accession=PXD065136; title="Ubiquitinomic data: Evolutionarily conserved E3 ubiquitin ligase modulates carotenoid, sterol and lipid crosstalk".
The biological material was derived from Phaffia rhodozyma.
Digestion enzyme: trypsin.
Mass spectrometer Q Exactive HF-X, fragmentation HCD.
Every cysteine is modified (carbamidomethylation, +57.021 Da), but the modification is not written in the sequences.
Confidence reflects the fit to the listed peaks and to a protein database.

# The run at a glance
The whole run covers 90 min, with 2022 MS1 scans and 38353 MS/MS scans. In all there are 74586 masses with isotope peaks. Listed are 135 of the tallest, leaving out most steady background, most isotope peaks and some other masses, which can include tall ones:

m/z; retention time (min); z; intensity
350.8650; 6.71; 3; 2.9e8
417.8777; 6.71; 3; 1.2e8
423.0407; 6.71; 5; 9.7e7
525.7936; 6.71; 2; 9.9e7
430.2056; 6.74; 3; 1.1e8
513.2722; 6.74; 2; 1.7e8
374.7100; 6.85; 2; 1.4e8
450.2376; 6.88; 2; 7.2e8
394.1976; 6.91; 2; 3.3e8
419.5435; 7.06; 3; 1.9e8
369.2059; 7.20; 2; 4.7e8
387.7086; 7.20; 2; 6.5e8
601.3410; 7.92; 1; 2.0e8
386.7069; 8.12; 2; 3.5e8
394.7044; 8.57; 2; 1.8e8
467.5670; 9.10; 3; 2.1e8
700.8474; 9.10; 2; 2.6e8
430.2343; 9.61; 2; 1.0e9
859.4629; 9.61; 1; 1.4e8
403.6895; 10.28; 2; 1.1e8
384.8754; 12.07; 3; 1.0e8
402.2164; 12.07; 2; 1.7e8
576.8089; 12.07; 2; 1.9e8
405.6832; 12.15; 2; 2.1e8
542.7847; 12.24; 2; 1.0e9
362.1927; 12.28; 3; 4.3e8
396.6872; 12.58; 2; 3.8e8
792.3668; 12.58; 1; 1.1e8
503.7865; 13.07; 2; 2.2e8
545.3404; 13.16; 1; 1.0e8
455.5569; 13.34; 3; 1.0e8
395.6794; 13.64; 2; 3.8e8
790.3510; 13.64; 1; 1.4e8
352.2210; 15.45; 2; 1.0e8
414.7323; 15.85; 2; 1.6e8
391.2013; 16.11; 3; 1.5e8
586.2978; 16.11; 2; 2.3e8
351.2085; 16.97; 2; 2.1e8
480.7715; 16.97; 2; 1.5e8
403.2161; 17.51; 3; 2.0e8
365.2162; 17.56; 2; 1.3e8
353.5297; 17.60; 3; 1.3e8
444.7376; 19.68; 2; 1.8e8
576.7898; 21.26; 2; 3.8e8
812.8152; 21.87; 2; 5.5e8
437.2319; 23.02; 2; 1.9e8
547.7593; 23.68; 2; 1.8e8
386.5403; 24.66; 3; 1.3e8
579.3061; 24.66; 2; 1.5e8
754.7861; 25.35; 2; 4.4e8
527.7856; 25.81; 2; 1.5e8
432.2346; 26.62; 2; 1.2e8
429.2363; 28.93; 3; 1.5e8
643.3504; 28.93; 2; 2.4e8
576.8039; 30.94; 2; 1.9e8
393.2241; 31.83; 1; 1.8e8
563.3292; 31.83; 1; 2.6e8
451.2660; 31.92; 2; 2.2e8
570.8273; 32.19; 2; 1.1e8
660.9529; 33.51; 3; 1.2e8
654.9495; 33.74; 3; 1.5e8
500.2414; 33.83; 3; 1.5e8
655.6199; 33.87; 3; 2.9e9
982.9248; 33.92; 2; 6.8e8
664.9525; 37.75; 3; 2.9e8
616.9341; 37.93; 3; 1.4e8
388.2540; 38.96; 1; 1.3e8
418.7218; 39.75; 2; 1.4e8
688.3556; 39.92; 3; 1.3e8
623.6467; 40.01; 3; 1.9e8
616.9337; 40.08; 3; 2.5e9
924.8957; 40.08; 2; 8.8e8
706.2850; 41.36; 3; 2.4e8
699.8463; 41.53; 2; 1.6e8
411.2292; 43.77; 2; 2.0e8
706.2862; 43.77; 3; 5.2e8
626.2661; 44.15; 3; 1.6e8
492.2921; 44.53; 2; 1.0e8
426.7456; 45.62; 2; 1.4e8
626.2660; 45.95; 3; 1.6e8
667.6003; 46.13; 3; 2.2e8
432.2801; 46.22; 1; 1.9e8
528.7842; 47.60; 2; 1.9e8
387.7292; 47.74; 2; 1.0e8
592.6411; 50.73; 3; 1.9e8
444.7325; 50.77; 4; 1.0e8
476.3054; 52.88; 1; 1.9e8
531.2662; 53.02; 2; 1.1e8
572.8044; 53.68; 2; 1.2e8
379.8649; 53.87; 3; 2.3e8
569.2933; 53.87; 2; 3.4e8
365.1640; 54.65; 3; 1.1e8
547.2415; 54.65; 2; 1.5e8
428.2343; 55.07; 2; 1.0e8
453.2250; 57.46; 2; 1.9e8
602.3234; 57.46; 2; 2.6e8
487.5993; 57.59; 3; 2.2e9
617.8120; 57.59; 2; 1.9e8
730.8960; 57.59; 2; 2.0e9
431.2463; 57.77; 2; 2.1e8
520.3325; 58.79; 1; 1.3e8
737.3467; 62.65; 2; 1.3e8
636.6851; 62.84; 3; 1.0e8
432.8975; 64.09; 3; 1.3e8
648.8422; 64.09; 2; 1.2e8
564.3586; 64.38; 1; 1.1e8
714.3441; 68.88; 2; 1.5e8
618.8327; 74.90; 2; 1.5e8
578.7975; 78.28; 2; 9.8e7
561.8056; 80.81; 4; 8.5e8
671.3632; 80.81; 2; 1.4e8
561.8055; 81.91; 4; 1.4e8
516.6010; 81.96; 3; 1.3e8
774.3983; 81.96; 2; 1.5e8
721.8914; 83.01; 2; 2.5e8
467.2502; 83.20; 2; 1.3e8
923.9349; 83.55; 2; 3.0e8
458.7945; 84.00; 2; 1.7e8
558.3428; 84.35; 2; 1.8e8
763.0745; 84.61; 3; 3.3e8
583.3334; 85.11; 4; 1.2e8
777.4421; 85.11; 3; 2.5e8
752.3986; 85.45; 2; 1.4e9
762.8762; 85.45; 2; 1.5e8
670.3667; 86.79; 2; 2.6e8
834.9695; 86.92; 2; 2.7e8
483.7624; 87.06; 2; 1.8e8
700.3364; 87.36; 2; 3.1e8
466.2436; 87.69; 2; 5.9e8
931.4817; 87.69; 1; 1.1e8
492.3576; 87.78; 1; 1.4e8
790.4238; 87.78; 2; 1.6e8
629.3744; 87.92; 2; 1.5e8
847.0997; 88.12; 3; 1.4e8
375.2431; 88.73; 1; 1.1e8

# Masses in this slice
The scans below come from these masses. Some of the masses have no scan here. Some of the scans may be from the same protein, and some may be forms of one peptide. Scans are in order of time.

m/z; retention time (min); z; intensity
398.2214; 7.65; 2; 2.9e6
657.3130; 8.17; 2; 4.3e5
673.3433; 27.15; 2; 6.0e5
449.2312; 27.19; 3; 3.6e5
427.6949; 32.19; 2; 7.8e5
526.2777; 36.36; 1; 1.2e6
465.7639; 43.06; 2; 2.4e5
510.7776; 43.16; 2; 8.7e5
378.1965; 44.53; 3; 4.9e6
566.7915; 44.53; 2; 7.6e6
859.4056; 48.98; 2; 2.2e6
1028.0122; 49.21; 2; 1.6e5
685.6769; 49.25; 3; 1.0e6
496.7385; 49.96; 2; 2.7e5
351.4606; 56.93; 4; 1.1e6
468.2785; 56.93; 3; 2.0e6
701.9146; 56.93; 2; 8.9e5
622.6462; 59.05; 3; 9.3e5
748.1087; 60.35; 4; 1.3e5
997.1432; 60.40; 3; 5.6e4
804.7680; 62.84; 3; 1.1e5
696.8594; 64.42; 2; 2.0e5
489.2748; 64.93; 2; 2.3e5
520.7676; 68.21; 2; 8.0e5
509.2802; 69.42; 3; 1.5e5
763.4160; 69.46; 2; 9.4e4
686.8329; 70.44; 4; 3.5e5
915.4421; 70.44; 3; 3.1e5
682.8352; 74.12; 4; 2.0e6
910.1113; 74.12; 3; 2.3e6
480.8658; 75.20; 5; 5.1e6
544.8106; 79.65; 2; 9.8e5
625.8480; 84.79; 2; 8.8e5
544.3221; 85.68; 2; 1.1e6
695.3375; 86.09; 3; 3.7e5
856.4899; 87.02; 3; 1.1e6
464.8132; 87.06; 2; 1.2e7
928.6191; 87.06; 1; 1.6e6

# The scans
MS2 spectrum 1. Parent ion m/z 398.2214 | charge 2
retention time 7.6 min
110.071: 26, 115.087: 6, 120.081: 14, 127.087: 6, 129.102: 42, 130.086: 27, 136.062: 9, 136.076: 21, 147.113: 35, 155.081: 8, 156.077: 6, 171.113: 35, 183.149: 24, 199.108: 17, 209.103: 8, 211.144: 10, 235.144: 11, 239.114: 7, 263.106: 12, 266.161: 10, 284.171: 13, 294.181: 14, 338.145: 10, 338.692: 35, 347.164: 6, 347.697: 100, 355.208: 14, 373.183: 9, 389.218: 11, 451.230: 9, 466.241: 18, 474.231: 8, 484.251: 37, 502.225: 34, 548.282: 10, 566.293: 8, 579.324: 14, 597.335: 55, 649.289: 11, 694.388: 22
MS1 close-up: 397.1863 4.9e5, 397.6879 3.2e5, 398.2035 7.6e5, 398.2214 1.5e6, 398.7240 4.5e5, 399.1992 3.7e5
Peptide: TPIEAHK
Probability: 0.99
Protein: tRNA nucleotidyltransferase/poly(A) polymerase (A0A0F7SRI2, Phaffia rhodozyma)
What each peak is: imm H 110.071, y1-18 129.102, y1-17 130.086, y1 147.113, a2 171.113, internal-PI-28 183.149, b2 199.108, internal-AH 209.103, internal-PI 211.144, y2-18 266.161, y2 284.171, b3-18 294.181, internal-EAH 338.145, y6-18^2 338.692, y6^2 347.697, y3 355.208, prec-18^2 389.218, internal-IEAH 451.230, y4-18 466.241, y4 484.251, internal-PIEAH 548.282, y5-18 579.324, y5 597.335, y6 694.388

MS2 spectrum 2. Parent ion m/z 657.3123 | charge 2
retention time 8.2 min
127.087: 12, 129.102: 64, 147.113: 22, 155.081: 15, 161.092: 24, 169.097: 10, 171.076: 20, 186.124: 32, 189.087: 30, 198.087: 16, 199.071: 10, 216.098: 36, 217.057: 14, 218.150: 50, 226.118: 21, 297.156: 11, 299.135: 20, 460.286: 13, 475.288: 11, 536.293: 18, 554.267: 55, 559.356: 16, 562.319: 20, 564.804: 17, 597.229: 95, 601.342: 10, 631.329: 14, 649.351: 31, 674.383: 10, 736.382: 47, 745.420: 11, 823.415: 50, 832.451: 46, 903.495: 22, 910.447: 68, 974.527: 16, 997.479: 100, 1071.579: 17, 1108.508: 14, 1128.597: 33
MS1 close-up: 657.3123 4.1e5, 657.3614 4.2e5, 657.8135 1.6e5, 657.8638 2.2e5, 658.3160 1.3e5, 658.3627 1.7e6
Peptide: TSQSSSSSSSGIAK
Probability: 0.99
Protein: Related to c2h2 zinc finger protein flbc (A0A0F7SY01, Phaffia rhodozyma)
What each peak is: y1-18 129.102, y1 147.113, a2 161.092, b2-18 171.076, b2 189.087, internal-SQ-18 198.087, internal-SQ 216.098, y2 218.150, b3-18 299.135, y5 475.288, y12-18^2 554.267, y6 562.319, y7 649.351, y8 736.382, y9 823.415, y10 910.447, y11 997.479, y12-17 1108.508

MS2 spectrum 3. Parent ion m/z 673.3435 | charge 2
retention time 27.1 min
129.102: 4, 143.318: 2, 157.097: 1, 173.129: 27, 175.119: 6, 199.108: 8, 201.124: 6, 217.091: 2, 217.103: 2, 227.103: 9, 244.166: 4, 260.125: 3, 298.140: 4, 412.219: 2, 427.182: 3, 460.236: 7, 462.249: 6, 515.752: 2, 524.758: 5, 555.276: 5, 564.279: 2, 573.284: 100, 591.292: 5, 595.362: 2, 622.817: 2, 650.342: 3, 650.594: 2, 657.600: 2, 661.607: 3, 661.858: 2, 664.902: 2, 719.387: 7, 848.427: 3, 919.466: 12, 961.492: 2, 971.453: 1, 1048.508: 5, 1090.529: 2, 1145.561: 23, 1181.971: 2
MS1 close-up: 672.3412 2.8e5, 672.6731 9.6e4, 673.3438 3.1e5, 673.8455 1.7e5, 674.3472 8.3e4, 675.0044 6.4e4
Peptide: TVPEAEKEGMVR
Probability: 0.99
Protein: 2-methoxy-6-polyprenyl-1,4-benzoquinol methylase, mitochondrial (COQ5, A0A0F7SMK3, Phaffia rhodozyma)
What each peak is: a2 173.129, y1 175.119, internal-PE-28 199.108, b2 201.124, internal-PE 227.103, internal-PEA 298.140, internal-PEAE 427.182, y8^2 460.236, y4 462.249, y9-18^2 515.752, y9^2 524.758, internal-PEAEK 555.276, y10-18^2 564.279, y10^2 573.284, y5 591.292, y11^2 622.817, y6 719.387, y7 848.427, y8 919.466, y9 1048.508, y10 1145.561

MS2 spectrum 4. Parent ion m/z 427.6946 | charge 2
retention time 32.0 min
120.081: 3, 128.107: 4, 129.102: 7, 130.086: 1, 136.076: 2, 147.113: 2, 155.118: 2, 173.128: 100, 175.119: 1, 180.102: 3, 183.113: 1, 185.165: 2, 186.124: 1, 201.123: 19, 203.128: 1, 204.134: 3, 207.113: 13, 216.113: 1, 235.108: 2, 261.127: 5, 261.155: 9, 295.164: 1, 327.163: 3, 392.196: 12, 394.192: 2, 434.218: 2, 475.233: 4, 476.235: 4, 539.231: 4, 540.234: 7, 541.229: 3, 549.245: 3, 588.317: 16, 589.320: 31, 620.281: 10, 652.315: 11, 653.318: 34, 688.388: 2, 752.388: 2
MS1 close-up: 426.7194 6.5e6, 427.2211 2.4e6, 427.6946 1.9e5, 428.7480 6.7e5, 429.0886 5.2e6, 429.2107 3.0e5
Peptide: SFADCVR
Probability: 0.90
Protein: Karyopherin (Importin) beta 3 (A0A0F7SZ58, Phaffia rhodozyma)
What each peak is: imm F 120.081, y1 175.119, a2 207.113, b2 235.108, y3 434.218, y4 549.245, y5 620.281
Looks chimeric with: TVLM(+15.99)MGGK, 2+, precursor 426.72. Ions: y1 147.113, b2 201.123, y2 204.134, y3 261.155, y4 392.196, y5 539.231, y6 652.315

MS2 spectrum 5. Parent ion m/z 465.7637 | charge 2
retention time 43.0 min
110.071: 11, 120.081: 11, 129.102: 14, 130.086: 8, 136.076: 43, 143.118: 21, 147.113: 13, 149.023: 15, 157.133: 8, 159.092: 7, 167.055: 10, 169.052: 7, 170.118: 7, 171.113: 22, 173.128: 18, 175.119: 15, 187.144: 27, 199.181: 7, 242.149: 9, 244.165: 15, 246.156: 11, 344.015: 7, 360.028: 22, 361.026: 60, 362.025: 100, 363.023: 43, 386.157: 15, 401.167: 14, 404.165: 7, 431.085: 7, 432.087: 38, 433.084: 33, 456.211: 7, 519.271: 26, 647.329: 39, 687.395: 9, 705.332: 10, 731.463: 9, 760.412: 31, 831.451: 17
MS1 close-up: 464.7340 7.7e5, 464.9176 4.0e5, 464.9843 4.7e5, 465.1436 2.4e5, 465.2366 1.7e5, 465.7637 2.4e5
Peptide: VAIQCLAR
Probability: 0.99
Protein: Karyopherin (Importin) beta 3 (A0A0F7SZ58, Phaffia rhodozyma)
What each peak is: a2 143.118, b2 171.113, y1 175.119, y2 246.156, y4 519.271, y5 647.329, y6 760.412, y7 831.451

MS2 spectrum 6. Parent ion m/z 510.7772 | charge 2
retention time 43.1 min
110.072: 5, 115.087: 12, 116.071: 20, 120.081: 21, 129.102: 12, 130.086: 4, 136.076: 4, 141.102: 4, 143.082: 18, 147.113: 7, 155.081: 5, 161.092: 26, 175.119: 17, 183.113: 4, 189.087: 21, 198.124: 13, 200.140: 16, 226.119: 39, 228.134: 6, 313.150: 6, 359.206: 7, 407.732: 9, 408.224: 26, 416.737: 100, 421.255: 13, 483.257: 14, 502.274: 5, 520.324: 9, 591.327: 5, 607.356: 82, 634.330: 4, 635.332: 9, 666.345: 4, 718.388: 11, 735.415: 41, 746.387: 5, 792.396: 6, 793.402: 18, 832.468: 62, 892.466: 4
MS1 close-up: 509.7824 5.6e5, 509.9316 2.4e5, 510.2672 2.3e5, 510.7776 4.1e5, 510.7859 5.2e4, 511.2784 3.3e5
Peptide: STPQSVFVR
Probability: 0.99
Protein: Thioredoxin h (A0A0F7SHP2, Phaffia rhodozyma)
What each peak is: imm F 120.081, a2 161.092, y1 175.119, b2 189.087, internal-PQ-28 198.124, internal-PQ 226.119, internal-PQS 313.150, y6-18^2 359.206, y7-18^2 407.732, y7-17^2 408.224, y7^2 416.737, y3 421.255, y4 520.324, y5 607.356, y6-17 718.388, y6 735.415, y7 832.468

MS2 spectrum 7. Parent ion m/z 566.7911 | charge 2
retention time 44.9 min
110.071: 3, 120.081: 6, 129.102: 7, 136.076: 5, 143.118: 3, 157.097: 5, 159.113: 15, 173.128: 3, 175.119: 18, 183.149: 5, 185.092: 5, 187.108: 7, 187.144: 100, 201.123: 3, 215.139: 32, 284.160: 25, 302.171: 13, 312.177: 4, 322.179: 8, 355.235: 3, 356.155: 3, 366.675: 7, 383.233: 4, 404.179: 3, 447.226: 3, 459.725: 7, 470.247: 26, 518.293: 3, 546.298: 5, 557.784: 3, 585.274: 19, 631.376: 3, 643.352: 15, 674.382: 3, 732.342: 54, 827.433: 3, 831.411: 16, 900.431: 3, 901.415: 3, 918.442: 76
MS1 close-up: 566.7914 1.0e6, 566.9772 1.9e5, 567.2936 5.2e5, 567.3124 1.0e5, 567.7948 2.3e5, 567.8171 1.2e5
Peptide: TLSVFDSAHR
Probability: 0.99
Protein: Karyopherin (Importin) beta 3 (A0A0F7SZ58, Phaffia rhodozyma)
What each peak is: imm H 110.071, imm F 120.081, internal-SV-28 159.113, internal-LS-28 173.128, y1 175.119, internal-SV 187.108, a2 187.144, internal-LS 201.123, b2 215.139, b3-18 284.160, b3 302.171, y2 312.177, y6^2 366.675, b4-18 383.233, y8^2 459.725, y4 470.247, prec-18^2 557.784, y5 585.274, y6 732.342, y7 831.411, y8-18 900.431, y8-17 901.415, y8 918.442

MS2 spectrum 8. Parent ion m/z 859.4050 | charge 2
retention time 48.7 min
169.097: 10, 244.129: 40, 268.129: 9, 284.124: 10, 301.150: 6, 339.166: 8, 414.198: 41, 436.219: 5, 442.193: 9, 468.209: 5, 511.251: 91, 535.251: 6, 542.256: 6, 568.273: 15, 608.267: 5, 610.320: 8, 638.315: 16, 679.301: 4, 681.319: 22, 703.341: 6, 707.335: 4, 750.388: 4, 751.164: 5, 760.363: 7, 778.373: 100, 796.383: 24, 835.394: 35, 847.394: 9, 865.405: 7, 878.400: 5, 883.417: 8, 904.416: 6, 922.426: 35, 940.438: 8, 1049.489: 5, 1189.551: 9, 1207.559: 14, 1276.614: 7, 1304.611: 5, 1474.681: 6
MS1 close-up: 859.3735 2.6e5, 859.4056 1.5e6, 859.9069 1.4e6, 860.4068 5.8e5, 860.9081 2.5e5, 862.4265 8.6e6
Peptide: unknown

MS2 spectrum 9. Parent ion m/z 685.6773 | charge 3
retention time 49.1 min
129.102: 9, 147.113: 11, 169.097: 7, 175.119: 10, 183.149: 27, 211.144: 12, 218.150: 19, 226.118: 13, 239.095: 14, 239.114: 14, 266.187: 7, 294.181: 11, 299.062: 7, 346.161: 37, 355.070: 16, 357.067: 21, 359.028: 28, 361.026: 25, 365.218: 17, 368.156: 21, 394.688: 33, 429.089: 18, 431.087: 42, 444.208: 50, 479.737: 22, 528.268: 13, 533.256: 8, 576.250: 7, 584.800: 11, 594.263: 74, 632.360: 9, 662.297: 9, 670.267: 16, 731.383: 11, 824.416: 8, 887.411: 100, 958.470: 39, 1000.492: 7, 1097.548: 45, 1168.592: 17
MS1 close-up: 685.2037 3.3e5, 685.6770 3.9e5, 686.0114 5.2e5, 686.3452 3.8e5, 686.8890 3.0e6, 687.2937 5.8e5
Peptide: THSGPNPPVAPLPQEAEDAK
Probability: 0.99
Protein: Thioredoxin h (A0A0F7SHP2, Phaffia rhodozyma)
What each peak is: y1-18 129.102, y1 147.113, internal-AP 169.097, internal-PL-28 183.149, internal-PL 211.144, y2 218.150, internal-PQ 226.118, b2 239.114, internal-PPV 294.181, b7^2 346.161, internal-PPVA 365.218, b8^2 394.688, y8^2 444.208, b10^2 479.737, b11^2 528.268, y5 533.256, b6-18 576.250, b6 594.263, y6 662.297, internal-PQEAED 670.267, y14^2 731.383, y8 887.411, b10 958.470, y9 1000.492, y10 1097.548

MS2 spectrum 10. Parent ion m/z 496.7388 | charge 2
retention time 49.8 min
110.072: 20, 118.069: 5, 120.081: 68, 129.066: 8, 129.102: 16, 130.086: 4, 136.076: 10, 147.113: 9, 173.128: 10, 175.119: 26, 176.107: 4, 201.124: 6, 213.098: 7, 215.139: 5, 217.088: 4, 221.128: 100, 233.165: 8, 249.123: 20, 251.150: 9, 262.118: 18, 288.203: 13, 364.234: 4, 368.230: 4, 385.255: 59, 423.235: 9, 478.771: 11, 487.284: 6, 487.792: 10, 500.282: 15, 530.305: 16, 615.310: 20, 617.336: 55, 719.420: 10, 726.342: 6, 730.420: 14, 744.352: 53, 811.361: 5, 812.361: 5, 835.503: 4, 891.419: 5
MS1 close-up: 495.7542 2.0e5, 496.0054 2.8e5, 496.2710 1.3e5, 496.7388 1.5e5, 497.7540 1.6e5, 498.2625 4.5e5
Peptide: TFEDDPLR
Probability: 0.99
Protein: tRNA nucleotidyltransferase/poly(A) polymerase (A0A0F7SRI2, Phaffia rhodozyma)
What each peak is: imm F 120.081, y1 175.119, a2 221.128, b2 249.123, y2 288.203, y3-17 368.230, y3 385.255, y4 500.282, y5 615.310, y6-18 726.342, y6 744.352, y7 891.419

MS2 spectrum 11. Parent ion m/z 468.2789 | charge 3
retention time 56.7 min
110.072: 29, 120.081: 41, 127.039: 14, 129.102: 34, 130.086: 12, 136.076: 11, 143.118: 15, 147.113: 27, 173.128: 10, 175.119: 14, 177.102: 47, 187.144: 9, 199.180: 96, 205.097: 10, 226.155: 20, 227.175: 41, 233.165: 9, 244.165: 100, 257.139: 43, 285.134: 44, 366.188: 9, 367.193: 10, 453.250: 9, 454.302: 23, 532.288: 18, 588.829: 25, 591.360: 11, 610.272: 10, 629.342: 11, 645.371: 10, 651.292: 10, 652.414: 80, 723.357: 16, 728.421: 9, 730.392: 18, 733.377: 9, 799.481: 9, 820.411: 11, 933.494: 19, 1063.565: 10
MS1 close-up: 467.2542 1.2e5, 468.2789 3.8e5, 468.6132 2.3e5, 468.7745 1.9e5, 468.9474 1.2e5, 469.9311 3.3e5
Peptide: ILLSTFHHPLPK
Probability: 0.99
Protein: Karyopherin (Importin) beta 3 (A0A0F7SZ58, Phaffia rhodozyma)
What each peak is: imm H 110.072, imm F 120.081, y1-18 129.102, y1-17 130.086, y1 147.113, a2 199.180, y2-18 226.155, b2 227.175, y2 244.165, internal-FH-28 257.139, internal-FH 285.134, y4 454.302, y9^2 532.288, y10^2 588.829, y5 591.360, y11^2 645.371, y6 728.421, y9 1063.565

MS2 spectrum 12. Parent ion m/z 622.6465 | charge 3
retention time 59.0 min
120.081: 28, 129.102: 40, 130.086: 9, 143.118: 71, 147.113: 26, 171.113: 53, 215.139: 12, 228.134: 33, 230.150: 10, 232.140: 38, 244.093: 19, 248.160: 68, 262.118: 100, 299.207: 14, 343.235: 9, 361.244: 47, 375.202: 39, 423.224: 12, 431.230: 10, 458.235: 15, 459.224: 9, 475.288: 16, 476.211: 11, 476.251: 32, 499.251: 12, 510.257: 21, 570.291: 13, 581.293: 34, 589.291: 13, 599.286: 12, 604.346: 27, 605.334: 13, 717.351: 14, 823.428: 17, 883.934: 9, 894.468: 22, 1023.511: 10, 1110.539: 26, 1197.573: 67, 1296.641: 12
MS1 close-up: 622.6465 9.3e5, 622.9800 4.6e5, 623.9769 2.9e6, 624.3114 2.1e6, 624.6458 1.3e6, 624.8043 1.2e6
Peptide: VAGVENVSSEAK(+114.04)ASFEK
Probability: 0.99
Protein: Karyopherin (Importin) beta 3 (A0A0F7SZ58, Phaffia rhodozyma)
What each peak is: imm F 120.081, y1-18 129.102, y1-17 130.086, a2 143.118, y1 147.113, b2 171.113, b3 228.134, internal-EN 244.093, y3 423.224, y4 510.257, b6 570.291, y5 581.293, y10^2 599.286, y6 823.428, y16^2 883.934, y7 894.468, y8 1023.511, y9 1110.539, y10 1197.573, y11 1296.641

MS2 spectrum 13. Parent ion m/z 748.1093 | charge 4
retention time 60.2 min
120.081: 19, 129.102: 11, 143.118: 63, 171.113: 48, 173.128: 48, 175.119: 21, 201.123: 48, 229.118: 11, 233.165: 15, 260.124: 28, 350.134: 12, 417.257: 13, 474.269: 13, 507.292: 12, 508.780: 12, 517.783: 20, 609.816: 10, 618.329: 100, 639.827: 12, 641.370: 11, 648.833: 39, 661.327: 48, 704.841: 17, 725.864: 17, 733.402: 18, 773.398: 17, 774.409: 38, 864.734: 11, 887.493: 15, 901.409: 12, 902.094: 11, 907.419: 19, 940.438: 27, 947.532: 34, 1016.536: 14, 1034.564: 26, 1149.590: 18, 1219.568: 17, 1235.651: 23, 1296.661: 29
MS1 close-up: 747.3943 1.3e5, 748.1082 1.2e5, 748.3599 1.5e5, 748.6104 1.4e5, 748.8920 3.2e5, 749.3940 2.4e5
Peptide: AVVEEQGEEGKKDGEQEMELLDEK(+114.04)R
Probability: 0.90
Protein: PacC (pacC, A0A1I9Q725, Phaffia rhodozyma)
What each peak is: a2 143.118, b2 171.113, y1 175.119, y2 417.257, y4 661.327, y5 774.409, y6 887.493, y22^3 907.419, y23^3 940.438, y7 1016.536

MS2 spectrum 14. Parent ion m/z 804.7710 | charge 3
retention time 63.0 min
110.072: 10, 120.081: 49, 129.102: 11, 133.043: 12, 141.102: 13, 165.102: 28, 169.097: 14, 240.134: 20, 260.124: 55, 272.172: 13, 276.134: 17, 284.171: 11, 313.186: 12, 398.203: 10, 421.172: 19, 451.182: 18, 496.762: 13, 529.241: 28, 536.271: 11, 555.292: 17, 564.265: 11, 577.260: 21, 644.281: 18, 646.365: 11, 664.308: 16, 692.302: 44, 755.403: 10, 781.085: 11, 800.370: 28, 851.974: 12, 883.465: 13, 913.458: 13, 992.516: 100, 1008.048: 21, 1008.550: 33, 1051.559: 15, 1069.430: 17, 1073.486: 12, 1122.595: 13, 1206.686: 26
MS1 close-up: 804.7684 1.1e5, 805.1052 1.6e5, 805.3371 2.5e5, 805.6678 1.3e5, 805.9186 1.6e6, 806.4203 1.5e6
Peptide: APAASPTNPSPSKPLIQSIGPEPR
Probability: 0.90
Protein: Karyopherin (Importin) beta 3 (A0A0F7SZ58, Phaffia rhodozyma)
What each peak is: a2 141.102, b2 169.097, b3 240.134, y2 272.172, internal-PSK 313.186, b5 398.203, y5 555.292, y7 755.403, y23^3 781.085, y16^2 851.974, y8 883.465, y19^2 1008.048, y19^2 M+1 1008.550, y20^2 1051.559, y22^2 1122.595, y11 1206.686

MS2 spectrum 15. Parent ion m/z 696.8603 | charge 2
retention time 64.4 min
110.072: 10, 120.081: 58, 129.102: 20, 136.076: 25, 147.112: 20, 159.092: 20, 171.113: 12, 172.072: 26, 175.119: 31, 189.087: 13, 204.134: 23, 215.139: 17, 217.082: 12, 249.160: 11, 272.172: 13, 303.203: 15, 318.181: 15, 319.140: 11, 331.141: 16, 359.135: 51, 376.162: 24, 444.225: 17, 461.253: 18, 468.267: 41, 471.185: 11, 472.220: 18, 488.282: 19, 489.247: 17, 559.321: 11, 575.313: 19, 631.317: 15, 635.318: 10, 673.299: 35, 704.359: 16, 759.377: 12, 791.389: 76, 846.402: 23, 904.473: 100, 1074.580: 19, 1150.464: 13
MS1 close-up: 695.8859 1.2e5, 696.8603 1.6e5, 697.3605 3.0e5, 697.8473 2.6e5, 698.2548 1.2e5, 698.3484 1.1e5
Peptide: GNFGIISESGGAVGK
Probability: 0.99
Protein: tRNA nucleotidyltransferase/poly(A) polymerase (A0A0F7SRI2, Phaffia rhodozyma)
What each peak is: imm F 120.081, y1-18 129.102, y1 147.112, internal-GI 171.113, b2 172.072, internal-SE-28 189.087, y2 204.134, internal-SE 217.082, y3 303.203, internal-FGI 318.181, b3 319.140, b4-17 359.135, b4 376.162, y10-17^2 444.225, a5 461.253, b5-17 472.220, y6 488.282, b5 489.247, y7 575.313, y8 704.359, y9 791.389, y10 904.473, y12 1074.580

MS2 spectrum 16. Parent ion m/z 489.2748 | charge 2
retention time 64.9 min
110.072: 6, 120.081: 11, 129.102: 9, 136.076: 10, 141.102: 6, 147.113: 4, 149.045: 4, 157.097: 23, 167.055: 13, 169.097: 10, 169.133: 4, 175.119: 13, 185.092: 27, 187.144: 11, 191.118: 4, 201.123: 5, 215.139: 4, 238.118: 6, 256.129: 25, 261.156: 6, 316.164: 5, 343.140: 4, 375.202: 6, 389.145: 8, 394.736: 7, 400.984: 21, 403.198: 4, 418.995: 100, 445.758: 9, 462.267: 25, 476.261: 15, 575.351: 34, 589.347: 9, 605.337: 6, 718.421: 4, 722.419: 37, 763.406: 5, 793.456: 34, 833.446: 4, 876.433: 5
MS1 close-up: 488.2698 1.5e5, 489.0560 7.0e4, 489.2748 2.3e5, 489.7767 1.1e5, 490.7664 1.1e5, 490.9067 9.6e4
Peptide: SPAFISSLR
Probability: 0.99
Protein: AP complex subunit beta (A0A0F7SUV4, Phaffia rhodozyma)
What each peak is: imm F 120.081, internal-PA-28 141.102, a2 157.097, internal-PA 169.097, y1 175.119, b2 185.092, internal-IS 201.123, b3-18 238.118, b3 256.129, internal-PAF 316.164, a4 375.202, b4 403.198, y8^2 445.758, y4 462.267, y5 575.351, y6 722.419, y7 793.456

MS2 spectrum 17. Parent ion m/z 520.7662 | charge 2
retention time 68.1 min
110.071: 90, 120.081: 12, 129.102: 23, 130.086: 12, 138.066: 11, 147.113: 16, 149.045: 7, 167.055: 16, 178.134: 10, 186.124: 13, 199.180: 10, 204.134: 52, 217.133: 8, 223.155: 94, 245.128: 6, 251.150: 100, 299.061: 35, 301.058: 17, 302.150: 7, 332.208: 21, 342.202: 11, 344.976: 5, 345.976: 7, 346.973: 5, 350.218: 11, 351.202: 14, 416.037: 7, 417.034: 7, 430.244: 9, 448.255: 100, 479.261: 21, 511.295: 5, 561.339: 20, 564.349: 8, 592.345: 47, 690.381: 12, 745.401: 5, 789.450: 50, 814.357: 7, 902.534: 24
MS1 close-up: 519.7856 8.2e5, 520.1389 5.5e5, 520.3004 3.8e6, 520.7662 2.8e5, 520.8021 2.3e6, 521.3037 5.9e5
Peptide: LLFMASACK
Probability: 0.90
Protein: Karyopherin (Importin) beta 3 (A0A0F7SZ58, Phaffia rhodozyma)
What each peak is: imm F 120.081, y1-18 129.102, y1-17 130.086, y1 147.113, a2 199.180, y7 814.357
Looks chimeric with: HLVELPFGK, 2+, precursor 520.30. Ions: y2 204.134, b2 251.150, b3 350.218, y3 351.202, y4 448.255, b4 479.261, y5 561.339, b5 592.345, y6 690.381, y7 789.450, y8 902.534

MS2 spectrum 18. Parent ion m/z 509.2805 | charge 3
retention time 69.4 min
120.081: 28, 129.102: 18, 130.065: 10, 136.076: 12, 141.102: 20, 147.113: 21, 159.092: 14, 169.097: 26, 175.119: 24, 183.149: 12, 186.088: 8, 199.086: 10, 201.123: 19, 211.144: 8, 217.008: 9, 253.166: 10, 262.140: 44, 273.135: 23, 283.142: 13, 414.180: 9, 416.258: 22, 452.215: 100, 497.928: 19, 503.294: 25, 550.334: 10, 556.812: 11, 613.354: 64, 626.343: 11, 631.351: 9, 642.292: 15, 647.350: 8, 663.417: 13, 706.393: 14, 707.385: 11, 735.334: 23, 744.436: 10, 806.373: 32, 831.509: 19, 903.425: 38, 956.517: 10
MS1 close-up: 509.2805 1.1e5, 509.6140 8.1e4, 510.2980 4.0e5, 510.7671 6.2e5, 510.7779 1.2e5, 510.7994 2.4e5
Peptide: NWIRPDLQSQLR
Probability: 0.99
Protein: tRNA-dihydrouridine(47) synthase [NAD(P)(+)] (A0A0F7SRD3, Phaffia rhodozyma)
What each peak is: imm W 159.092, y1 175.119, a2 273.135, y3 416.258, y4 503.294, y9^2 556.812, y10^2 613.354, y5 631.351, y11^2 706.393, y6 744.436, y8 956.517
Looks chimeric with: ANPALYVLR, 2+, precursor 508.80. Ions: b2 186.088, b3 283.142, y4 550.334, y5 663.417, y7 831.509

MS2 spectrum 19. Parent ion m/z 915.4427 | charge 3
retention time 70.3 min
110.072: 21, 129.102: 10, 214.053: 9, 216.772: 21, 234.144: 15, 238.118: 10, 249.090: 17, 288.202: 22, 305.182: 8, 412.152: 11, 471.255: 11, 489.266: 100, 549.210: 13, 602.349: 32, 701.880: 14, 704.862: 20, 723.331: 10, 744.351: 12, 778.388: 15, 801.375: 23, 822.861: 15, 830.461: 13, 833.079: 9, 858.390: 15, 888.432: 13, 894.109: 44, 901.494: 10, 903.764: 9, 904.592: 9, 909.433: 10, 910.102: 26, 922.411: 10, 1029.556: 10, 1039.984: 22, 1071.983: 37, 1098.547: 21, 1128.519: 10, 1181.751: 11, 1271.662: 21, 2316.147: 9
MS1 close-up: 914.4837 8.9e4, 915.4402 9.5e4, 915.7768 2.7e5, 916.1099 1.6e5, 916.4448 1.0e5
Peptide: TM(+15.99)YHGGPQISFTHGNAQALDIPSASK
Probability: 0.99
Protein: 2-methoxy-6-polyprenyl-1,4-benzoquinol methylase, mitochondrial (COQ5, A0A0F7SMK3, Phaffia rhodozyma)
What each peak is: imm H 110.072, y1-18 129.102, y2 234.144, b2 249.090, y3 305.182, b3 412.152, y5-18 471.255, y5 489.266, b4 549.210, y6 602.349, y14^2 704.862, y23^3 778.388, b15^2 822.861, y8 830.461, b16^2 858.390, prec-64^3 894.109, y9 901.494, prec-18^3 909.433, b17^2 922.411, y10 1029.556, b20^2 1071.983, y22^2 1098.547, b21^2 1128.519, y13 1271.662, y23-17 2316.147

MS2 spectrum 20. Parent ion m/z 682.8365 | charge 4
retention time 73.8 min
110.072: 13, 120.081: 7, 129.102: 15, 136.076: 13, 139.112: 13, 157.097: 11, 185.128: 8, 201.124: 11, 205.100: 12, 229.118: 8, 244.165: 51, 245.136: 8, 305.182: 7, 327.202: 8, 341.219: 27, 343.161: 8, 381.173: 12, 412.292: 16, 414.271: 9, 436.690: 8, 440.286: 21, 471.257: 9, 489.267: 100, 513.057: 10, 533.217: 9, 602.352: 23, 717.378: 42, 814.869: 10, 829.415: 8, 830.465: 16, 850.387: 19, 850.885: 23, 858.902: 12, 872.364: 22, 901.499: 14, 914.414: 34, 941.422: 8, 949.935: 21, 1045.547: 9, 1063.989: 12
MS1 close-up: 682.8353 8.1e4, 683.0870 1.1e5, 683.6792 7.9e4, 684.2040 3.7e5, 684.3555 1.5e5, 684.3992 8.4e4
Relative to scan 19, this peptide measures about 15.99 Da lighter. Recurring here: scan 19's y3, y5, y6, y8 and y9. Shifted by that mass, divided by the ion's charge: that scan's b4 to 533.217, b15^2 to 814.869, b16^2 to 850.387, b17^2 to 914.414, b20^2 to 1063.989.
Peptide: TMYHGGPQISFTHGNAQALDIPSASK
Probability: 0.90
Protein: 2-methoxy-6-polyprenyl-1,4-benzoquinol methylase, mitochondrial (COQ5, A0A0F7SMK3, Phaffia rhodozyma)
What each peak is: imm H 110.072, imm F 120.081, y1-18 129.102, imm Y 136.076, internal-AL 185.128, internal-IS 201.124, a2 205.100, internal-LD 229.118, y5^2 245.136, y3 305.182, internal-PSAS 343.161, b8^2 436.690, y5-18 471.257, y5 489.267, b4 533.217, y6 602.352, y7 717.378, b15^2 814.869, y8 830.465, b16^2 850.387, b16^2 M+1 850.885, y9 901.499, b17^2 914.414, b18-17^2 941.422, b18^2 949.935, b20^2 1063.989

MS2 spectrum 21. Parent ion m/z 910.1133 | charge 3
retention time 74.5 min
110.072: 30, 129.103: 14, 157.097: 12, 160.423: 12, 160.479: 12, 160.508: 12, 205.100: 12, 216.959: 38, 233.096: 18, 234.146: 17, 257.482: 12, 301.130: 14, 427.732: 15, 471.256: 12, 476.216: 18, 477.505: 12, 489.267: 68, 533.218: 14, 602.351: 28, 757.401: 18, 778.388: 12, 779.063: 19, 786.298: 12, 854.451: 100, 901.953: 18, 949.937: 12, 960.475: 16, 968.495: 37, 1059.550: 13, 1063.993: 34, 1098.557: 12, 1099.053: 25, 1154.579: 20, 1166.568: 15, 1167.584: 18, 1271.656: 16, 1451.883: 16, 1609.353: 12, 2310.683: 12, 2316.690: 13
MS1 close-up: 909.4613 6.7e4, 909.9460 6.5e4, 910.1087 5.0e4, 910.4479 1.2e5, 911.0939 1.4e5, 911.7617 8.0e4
Same neutral mass as scan 20, at another charge. Shared peaks include scan 20's b4, b18^2, b20^2, y5 and y6.
Peptide: TMYHGGPQISFTHGNAQALDIPSASK
Probability: 0.90
Protein: 2-methoxy-6-polyprenyl-1,4-benzoquinol methylase, mitochondrial (COQ5, A0A0F7SMK3, Phaffia rhodozyma)
What each peak is: imm H 110.072, y1-18 129.103, a2 205.100, b2 233.096, y2 234.146, y5-18 471.256, y5 489.267, b4 533.218, y6 602.351, y23^3 778.388, b18^2 949.937, b20^2 1063.993, y22^2 1098.557, y22^2 M+1 1099.053, y13 1271.656

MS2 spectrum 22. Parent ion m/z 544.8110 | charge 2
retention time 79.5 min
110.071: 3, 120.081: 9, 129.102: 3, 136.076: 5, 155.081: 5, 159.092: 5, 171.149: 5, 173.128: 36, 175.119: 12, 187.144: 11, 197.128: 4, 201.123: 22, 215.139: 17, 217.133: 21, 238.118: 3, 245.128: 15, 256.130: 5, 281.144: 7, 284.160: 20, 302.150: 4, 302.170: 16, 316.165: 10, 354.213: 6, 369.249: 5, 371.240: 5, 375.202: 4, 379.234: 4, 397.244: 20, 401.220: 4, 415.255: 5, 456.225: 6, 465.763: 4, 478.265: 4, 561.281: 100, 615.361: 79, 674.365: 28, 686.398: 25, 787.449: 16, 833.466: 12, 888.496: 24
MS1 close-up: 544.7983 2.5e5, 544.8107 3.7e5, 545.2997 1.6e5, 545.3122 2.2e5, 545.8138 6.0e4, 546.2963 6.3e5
Peptide: SLTLLPASMR
Probability: 0.99
Protein: Thioredoxin h (A0A0F7SHP2, Phaffia rhodozyma)
What each peak is: a2 173.128, y1 175.119, internal-LT-28 187.144, internal-LT-18 197.128, b2 201.123, internal-LT 215.139, y5^2 281.144, b3-18 284.160, b3 302.170, b4-18 397.244, b4 415.255, y5 561.281, y6 674.365, y7 787.449, y8 888.496
Looks chimeric with: TGPFAPFPVR, 2+, precursor 544.80. Ions: b3 256.130, y3 371.240, y5 615.361, y6 686.398, y7 833.466

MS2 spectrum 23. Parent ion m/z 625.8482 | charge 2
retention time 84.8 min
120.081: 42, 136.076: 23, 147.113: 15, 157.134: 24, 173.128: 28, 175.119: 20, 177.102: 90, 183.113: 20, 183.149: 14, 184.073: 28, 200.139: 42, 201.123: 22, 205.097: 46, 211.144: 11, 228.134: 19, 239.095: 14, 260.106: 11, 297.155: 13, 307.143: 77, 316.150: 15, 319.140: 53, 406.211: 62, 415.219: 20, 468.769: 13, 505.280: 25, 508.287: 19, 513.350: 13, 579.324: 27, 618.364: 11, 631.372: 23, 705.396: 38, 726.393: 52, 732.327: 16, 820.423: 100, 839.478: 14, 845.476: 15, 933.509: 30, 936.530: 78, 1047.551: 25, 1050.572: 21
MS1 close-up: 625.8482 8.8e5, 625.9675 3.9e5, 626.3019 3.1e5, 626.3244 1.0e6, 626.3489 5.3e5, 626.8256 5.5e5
Peptide: VTNPLFAGIYR
Probability: 0.99
Protein: 2-methoxy-6-polyprenyl-1,4-benzoquinol methylase, mitochondrial (COQ5, A0A0F7SMK3, Phaffia rhodozyma)
What each peak is: imm F 120.081, imm Y 136.076, a2 173.128, y1 175.119, b2-18 183.113, b2 201.123, b3-18 297.155, y8^2 468.769, y4 508.287, y5 579.324, y6 726.393, y7 839.478, y8 936.530, y9 1050.572

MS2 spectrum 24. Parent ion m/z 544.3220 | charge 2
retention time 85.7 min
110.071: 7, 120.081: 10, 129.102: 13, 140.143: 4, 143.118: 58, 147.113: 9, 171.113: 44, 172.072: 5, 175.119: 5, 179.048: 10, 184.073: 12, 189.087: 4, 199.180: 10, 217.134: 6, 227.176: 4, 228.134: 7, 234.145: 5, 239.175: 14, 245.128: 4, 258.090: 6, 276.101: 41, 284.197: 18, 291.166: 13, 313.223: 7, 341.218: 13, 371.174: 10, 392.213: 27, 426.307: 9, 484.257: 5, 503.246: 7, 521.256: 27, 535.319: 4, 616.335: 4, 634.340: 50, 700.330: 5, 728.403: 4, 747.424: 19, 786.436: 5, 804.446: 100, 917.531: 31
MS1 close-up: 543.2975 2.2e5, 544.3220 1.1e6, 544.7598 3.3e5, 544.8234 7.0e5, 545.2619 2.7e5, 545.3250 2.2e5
Peptide: GLLGLLETGSK
Probability: 0.99
Protein: Karyopherin (Importin) beta 3 (A0A0F7SZ58, Phaffia rhodozyma)
What each peak is: y1-18 129.102, a2 143.118, y1 147.113, b2 171.113, internal-LL-28 199.180, internal-LL 227.176, y2 234.145, b3 284.197, y3 291.166, a4 313.223, b4 341.218, y4 392.213, y5-18 503.246, y5 521.256, prec-18^2 535.319, y6-18 616.335, y6 634.340, y7 747.424, y8-18 786.436, y8 804.446, y9 917.531

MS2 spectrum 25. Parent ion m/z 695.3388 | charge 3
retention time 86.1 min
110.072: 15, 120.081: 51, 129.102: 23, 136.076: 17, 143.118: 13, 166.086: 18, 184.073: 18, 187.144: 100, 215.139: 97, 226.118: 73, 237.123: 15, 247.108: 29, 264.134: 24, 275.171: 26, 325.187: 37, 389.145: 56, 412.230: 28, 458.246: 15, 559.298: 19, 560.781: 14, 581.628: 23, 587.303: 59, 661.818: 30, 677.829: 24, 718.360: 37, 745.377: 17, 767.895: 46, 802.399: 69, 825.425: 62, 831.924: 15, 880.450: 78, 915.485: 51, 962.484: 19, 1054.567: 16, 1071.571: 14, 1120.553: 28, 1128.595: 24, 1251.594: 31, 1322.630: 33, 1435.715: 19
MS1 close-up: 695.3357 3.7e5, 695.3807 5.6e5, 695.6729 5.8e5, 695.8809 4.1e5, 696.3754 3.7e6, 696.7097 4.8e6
Peptide: QYNASTGSFGGVIGWFHGAK
Probability: 0.90
Protein: Molecular chaperone (DnaJ superfamily) (A0A0F7SNW8, Phaffia rhodozyma)
What each peak is: imm H 110.072, imm F 120.081, y1-18 129.102, imm Y 136.076, a2 264.134, y3 275.171, b3-17 389.145, y4 412.230, y8^2 458.246, y5 559.298, y6 745.377, y7 802.399, y8 915.485, y10 1071.571, y11 1128.595

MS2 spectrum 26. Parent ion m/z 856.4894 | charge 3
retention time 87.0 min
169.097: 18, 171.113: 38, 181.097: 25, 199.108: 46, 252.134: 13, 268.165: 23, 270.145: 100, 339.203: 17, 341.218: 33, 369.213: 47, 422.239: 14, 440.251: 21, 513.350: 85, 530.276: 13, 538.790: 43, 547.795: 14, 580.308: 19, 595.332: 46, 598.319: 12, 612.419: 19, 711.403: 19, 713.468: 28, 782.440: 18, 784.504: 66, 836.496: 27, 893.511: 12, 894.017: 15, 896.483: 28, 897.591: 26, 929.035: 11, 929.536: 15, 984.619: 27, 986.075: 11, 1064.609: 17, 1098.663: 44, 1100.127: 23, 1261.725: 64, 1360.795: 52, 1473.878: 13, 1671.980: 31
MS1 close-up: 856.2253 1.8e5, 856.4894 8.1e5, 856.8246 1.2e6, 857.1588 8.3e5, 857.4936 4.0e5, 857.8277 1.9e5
Peptide: TPAVASALANPTIVYNSIATVPLRK
Probability: 0.98
Protein: Molecular chaperone (DnaJ superfamily) (A0A0F7SNW8, Phaffia rhodozyma)
What each peak is: internal-PA 169.097, a2 171.113, b2-18 181.097, b2 199.108, b3-18 252.134, internal-PAV 268.165, b3 270.145, internal-PAVA 339.203, a4 341.218, b4 369.213, b5-18 422.239, b5 440.251, y4 513.350, b7-18 580.308, b7 598.319, y5 612.419, b8 711.403, y6 713.468, b9 782.440, y7 784.504, y15^2 836.496, y16^2 893.511, y16^2 M+1 894.017, b10 896.483, y8 897.591, y17^2 929.035, y17^2 M+1 929.536, y9 984.619, y20^2 1064.609, y10 1098.663, y21^2 1100.127, y11 1261.725, y12 1360.795, y13 1473.878, y15 1671.980

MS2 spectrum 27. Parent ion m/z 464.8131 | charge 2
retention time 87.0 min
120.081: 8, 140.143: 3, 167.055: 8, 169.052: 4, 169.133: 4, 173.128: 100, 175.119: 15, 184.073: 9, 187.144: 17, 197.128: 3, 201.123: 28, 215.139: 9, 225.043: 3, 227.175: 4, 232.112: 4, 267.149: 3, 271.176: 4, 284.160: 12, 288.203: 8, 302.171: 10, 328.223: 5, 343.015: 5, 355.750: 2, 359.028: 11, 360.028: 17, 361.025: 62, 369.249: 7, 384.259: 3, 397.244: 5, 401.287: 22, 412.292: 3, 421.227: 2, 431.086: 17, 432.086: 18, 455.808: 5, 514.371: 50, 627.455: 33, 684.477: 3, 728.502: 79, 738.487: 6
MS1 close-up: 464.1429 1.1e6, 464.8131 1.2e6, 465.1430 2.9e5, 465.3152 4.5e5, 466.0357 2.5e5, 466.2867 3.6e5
Peptide: SLTLLLLR
Probability: 0.95
Protein: Karyopherin (Importin) beta 3 (A0A0F7SZ58, Phaffia rhodozyma)
What each peak is: a2 173.128, y1 175.119, internal-LT-28 187.144, internal-LT-18 197.128, b2 201.123, internal-LT 215.139, internal-LL 227.175, y2-17 271.176, b3-18 284.160, y2 288.203, b3 302.171, internal-LTL 328.223, y6-18^2 355.750, y3-17 384.259, b4-18 397.244, y3 401.287, y7-18^2 412.292, prec-18^2 455.808, y4 514.371, y5 627.455, y6 728.502

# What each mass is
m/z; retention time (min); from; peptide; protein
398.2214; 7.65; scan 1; TPIEAHK; tRNA nucleotidyltransferase/poly(A) polymerase (A0A0F7SRI2)
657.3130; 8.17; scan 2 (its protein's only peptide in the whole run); TSQSSSSSSSGIAK; Related to c2h2 zinc finger protein flbc (A0A0F7SY01) (rests on one peptide)
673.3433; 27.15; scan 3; TVPEAEKEGMVR; COQ5
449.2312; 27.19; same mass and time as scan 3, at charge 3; TVPEAEKEGMVR; COQ5
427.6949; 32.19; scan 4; SFADCVR; Karyopherin (Importin) beta 3 (A0A0F7SZ58)
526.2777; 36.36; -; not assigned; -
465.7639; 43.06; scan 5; VAIQCLAR; Karyopherin (Importin) beta 3 (A0A0F7SZ58)
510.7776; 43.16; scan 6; STPQSVFVR; Thioredoxin h (A0A0F7SHP2)
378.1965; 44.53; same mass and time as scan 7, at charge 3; TLSVFDSAHR; Karyopherin (Importin) beta 3 (A0A0F7SZ58)
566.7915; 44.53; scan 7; TLSVFDSAHR; Karyopherin (Importin) beta 3 (A0A0F7SZ58)
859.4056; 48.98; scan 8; not assigned; -
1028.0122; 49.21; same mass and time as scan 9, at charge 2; THSGPNPPVAPLPQEAEDAK; Thioredoxin h (A0A0F7SHP2)
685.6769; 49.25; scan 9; THSGPNPPVAPLPQEAEDAK; Thioredoxin h (A0A0F7SHP2)
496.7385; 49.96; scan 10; TFEDDPLR; tRNA nucleotidyltransferase/poly(A) polymerase (A0A0F7SRI2)
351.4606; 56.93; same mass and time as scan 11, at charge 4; ILLSTFHHPLPK; Karyopherin (Importin) beta 3 (A0A0F7SZ58)
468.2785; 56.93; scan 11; ILLSTFHHPLPK; Karyopherin (Importin) beta 3 (A0A0F7SZ58)
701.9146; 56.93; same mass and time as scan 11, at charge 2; ILLSTFHHPLPK; Karyopherin (Importin) beta 3 (A0A0F7SZ58)
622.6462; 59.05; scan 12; VAGVENVSSEAK(+114.04)ASFEK; Karyopherin (Importin) beta 3 (A0A0F7SZ58)
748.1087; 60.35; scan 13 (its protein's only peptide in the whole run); AVVEEQGEEGKKDGEQEMELLDEK(+114.04)R; pacC (rests on one peptide)
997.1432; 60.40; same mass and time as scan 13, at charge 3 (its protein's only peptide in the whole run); AVVEEQGEEGKKDGEQEMELLDEK(+114.04)R; pacC (rests on one peptide)
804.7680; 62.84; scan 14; APAASPTNPSPSKPLIQSIGPEPR; Karyopherin (Importin) beta 3 (A0A0F7SZ58)
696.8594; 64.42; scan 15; GNFGIISESGGAVGK; tRNA nucleotidyltransferase/poly(A) polymerase (A0A0F7SRI2)
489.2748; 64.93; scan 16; SPAFISSLR; AP complex subunit beta (A0A0F7SUV4)
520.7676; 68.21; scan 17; LLFMASACK; Karyopherin (Importin) beta 3 (A0A0F7SZ58)
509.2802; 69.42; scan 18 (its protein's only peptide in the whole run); NWIRPDLQSQLR; tRNA-dihydrouridine(47) synthase [NAD(P)(+)] (A0A0F7SRD3) (rests on one peptide)
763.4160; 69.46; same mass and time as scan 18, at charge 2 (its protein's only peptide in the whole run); NWIRPDLQSQLR; tRNA-dihydrouridine(47) synthase [NAD(P)(+)] (A0A0F7SRD3) (rests on one peptide)
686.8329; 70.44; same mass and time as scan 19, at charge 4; TM(+15.99)YHGGPQISFTHGNAQALDIPSASK; COQ5
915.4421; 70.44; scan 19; TM(+15.99)YHGGPQISFTHGNAQALDIPSASK; COQ5
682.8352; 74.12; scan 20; TMYHGGPQISFTHGNAQALDIPSASK; COQ5
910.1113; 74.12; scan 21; TMYHGGPQISFTHGNAQALDIPSASK; COQ5
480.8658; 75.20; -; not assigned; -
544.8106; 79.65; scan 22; SLTLLPASMR; Thioredoxin h (A0A0F7SHP2)
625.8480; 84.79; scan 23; VTNPLFAGIYR; COQ5
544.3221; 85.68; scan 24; GLLGLLETGSK; Karyopherin (Importin) beta 3 (A0A0F7SZ58)
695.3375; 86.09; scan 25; QYNASTGSFGGVIGWFHGAK; Molecular chaperone (DnaJ superfamily) (A0A0F7SNW8)
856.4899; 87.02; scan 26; TPAVASALANPTIVYNSIATVPLRK; Molecular chaperone (DnaJ superfamily) (A0A0F7SNW8)
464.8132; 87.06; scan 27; SLTLLLLR; Karyopherin (Importin) beta 3 (A0A0F7SZ58)
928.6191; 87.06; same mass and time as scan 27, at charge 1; SLTLLLLR; Karyopherin (Importin) beta 3 (A0A0F7SZ58)

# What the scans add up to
- Scans 1, 10 and 15: 3 peptides of tRNA nucleotidyltransferase/poly(A) polymerase (A0A0F7SRI2, Phaffia rhodozyma). These scans cover residues 227-241 and 573-587 of its 595 residues.
- Scans 3, 19, 20, 21 and 23: 3 peptides of 2-methoxy-6-polyprenyl-1,4-benzoquinol methylase, mitochondrial (COQ5, A0A0F7SMK3, Phaffia rhodozyma). These scans cover residues 72-83, 177-202 and 242-252 of its 327 residues.
- Scans 4, 5, 7, 11, 12, 14, 17, 24 and 27: 9 peptides of Karyopherin (Importin) beta 3 (A0A0F7SZ58, Phaffia rhodozyma). These scans cover residues 60-67, 73-96, 321-328, 463-474, 506-516, 781-804 and 852-870 of its 886 residues.
- Scans 6, 9 and 22: 3 peptides of Thioredoxin h (A0A0F7SHP2, Phaffia rhodozyma). These scans cover residues 52-60, 107-126 and 217-226 of its 238 residues.
- Scans 25 and 26: 2 peptides of Molecular chaperone (DnaJ superfamily) (A0A0F7SNW8, Phaffia rhodozyma). These scans cover residues 199-223 and 618-637 of its 756 residues.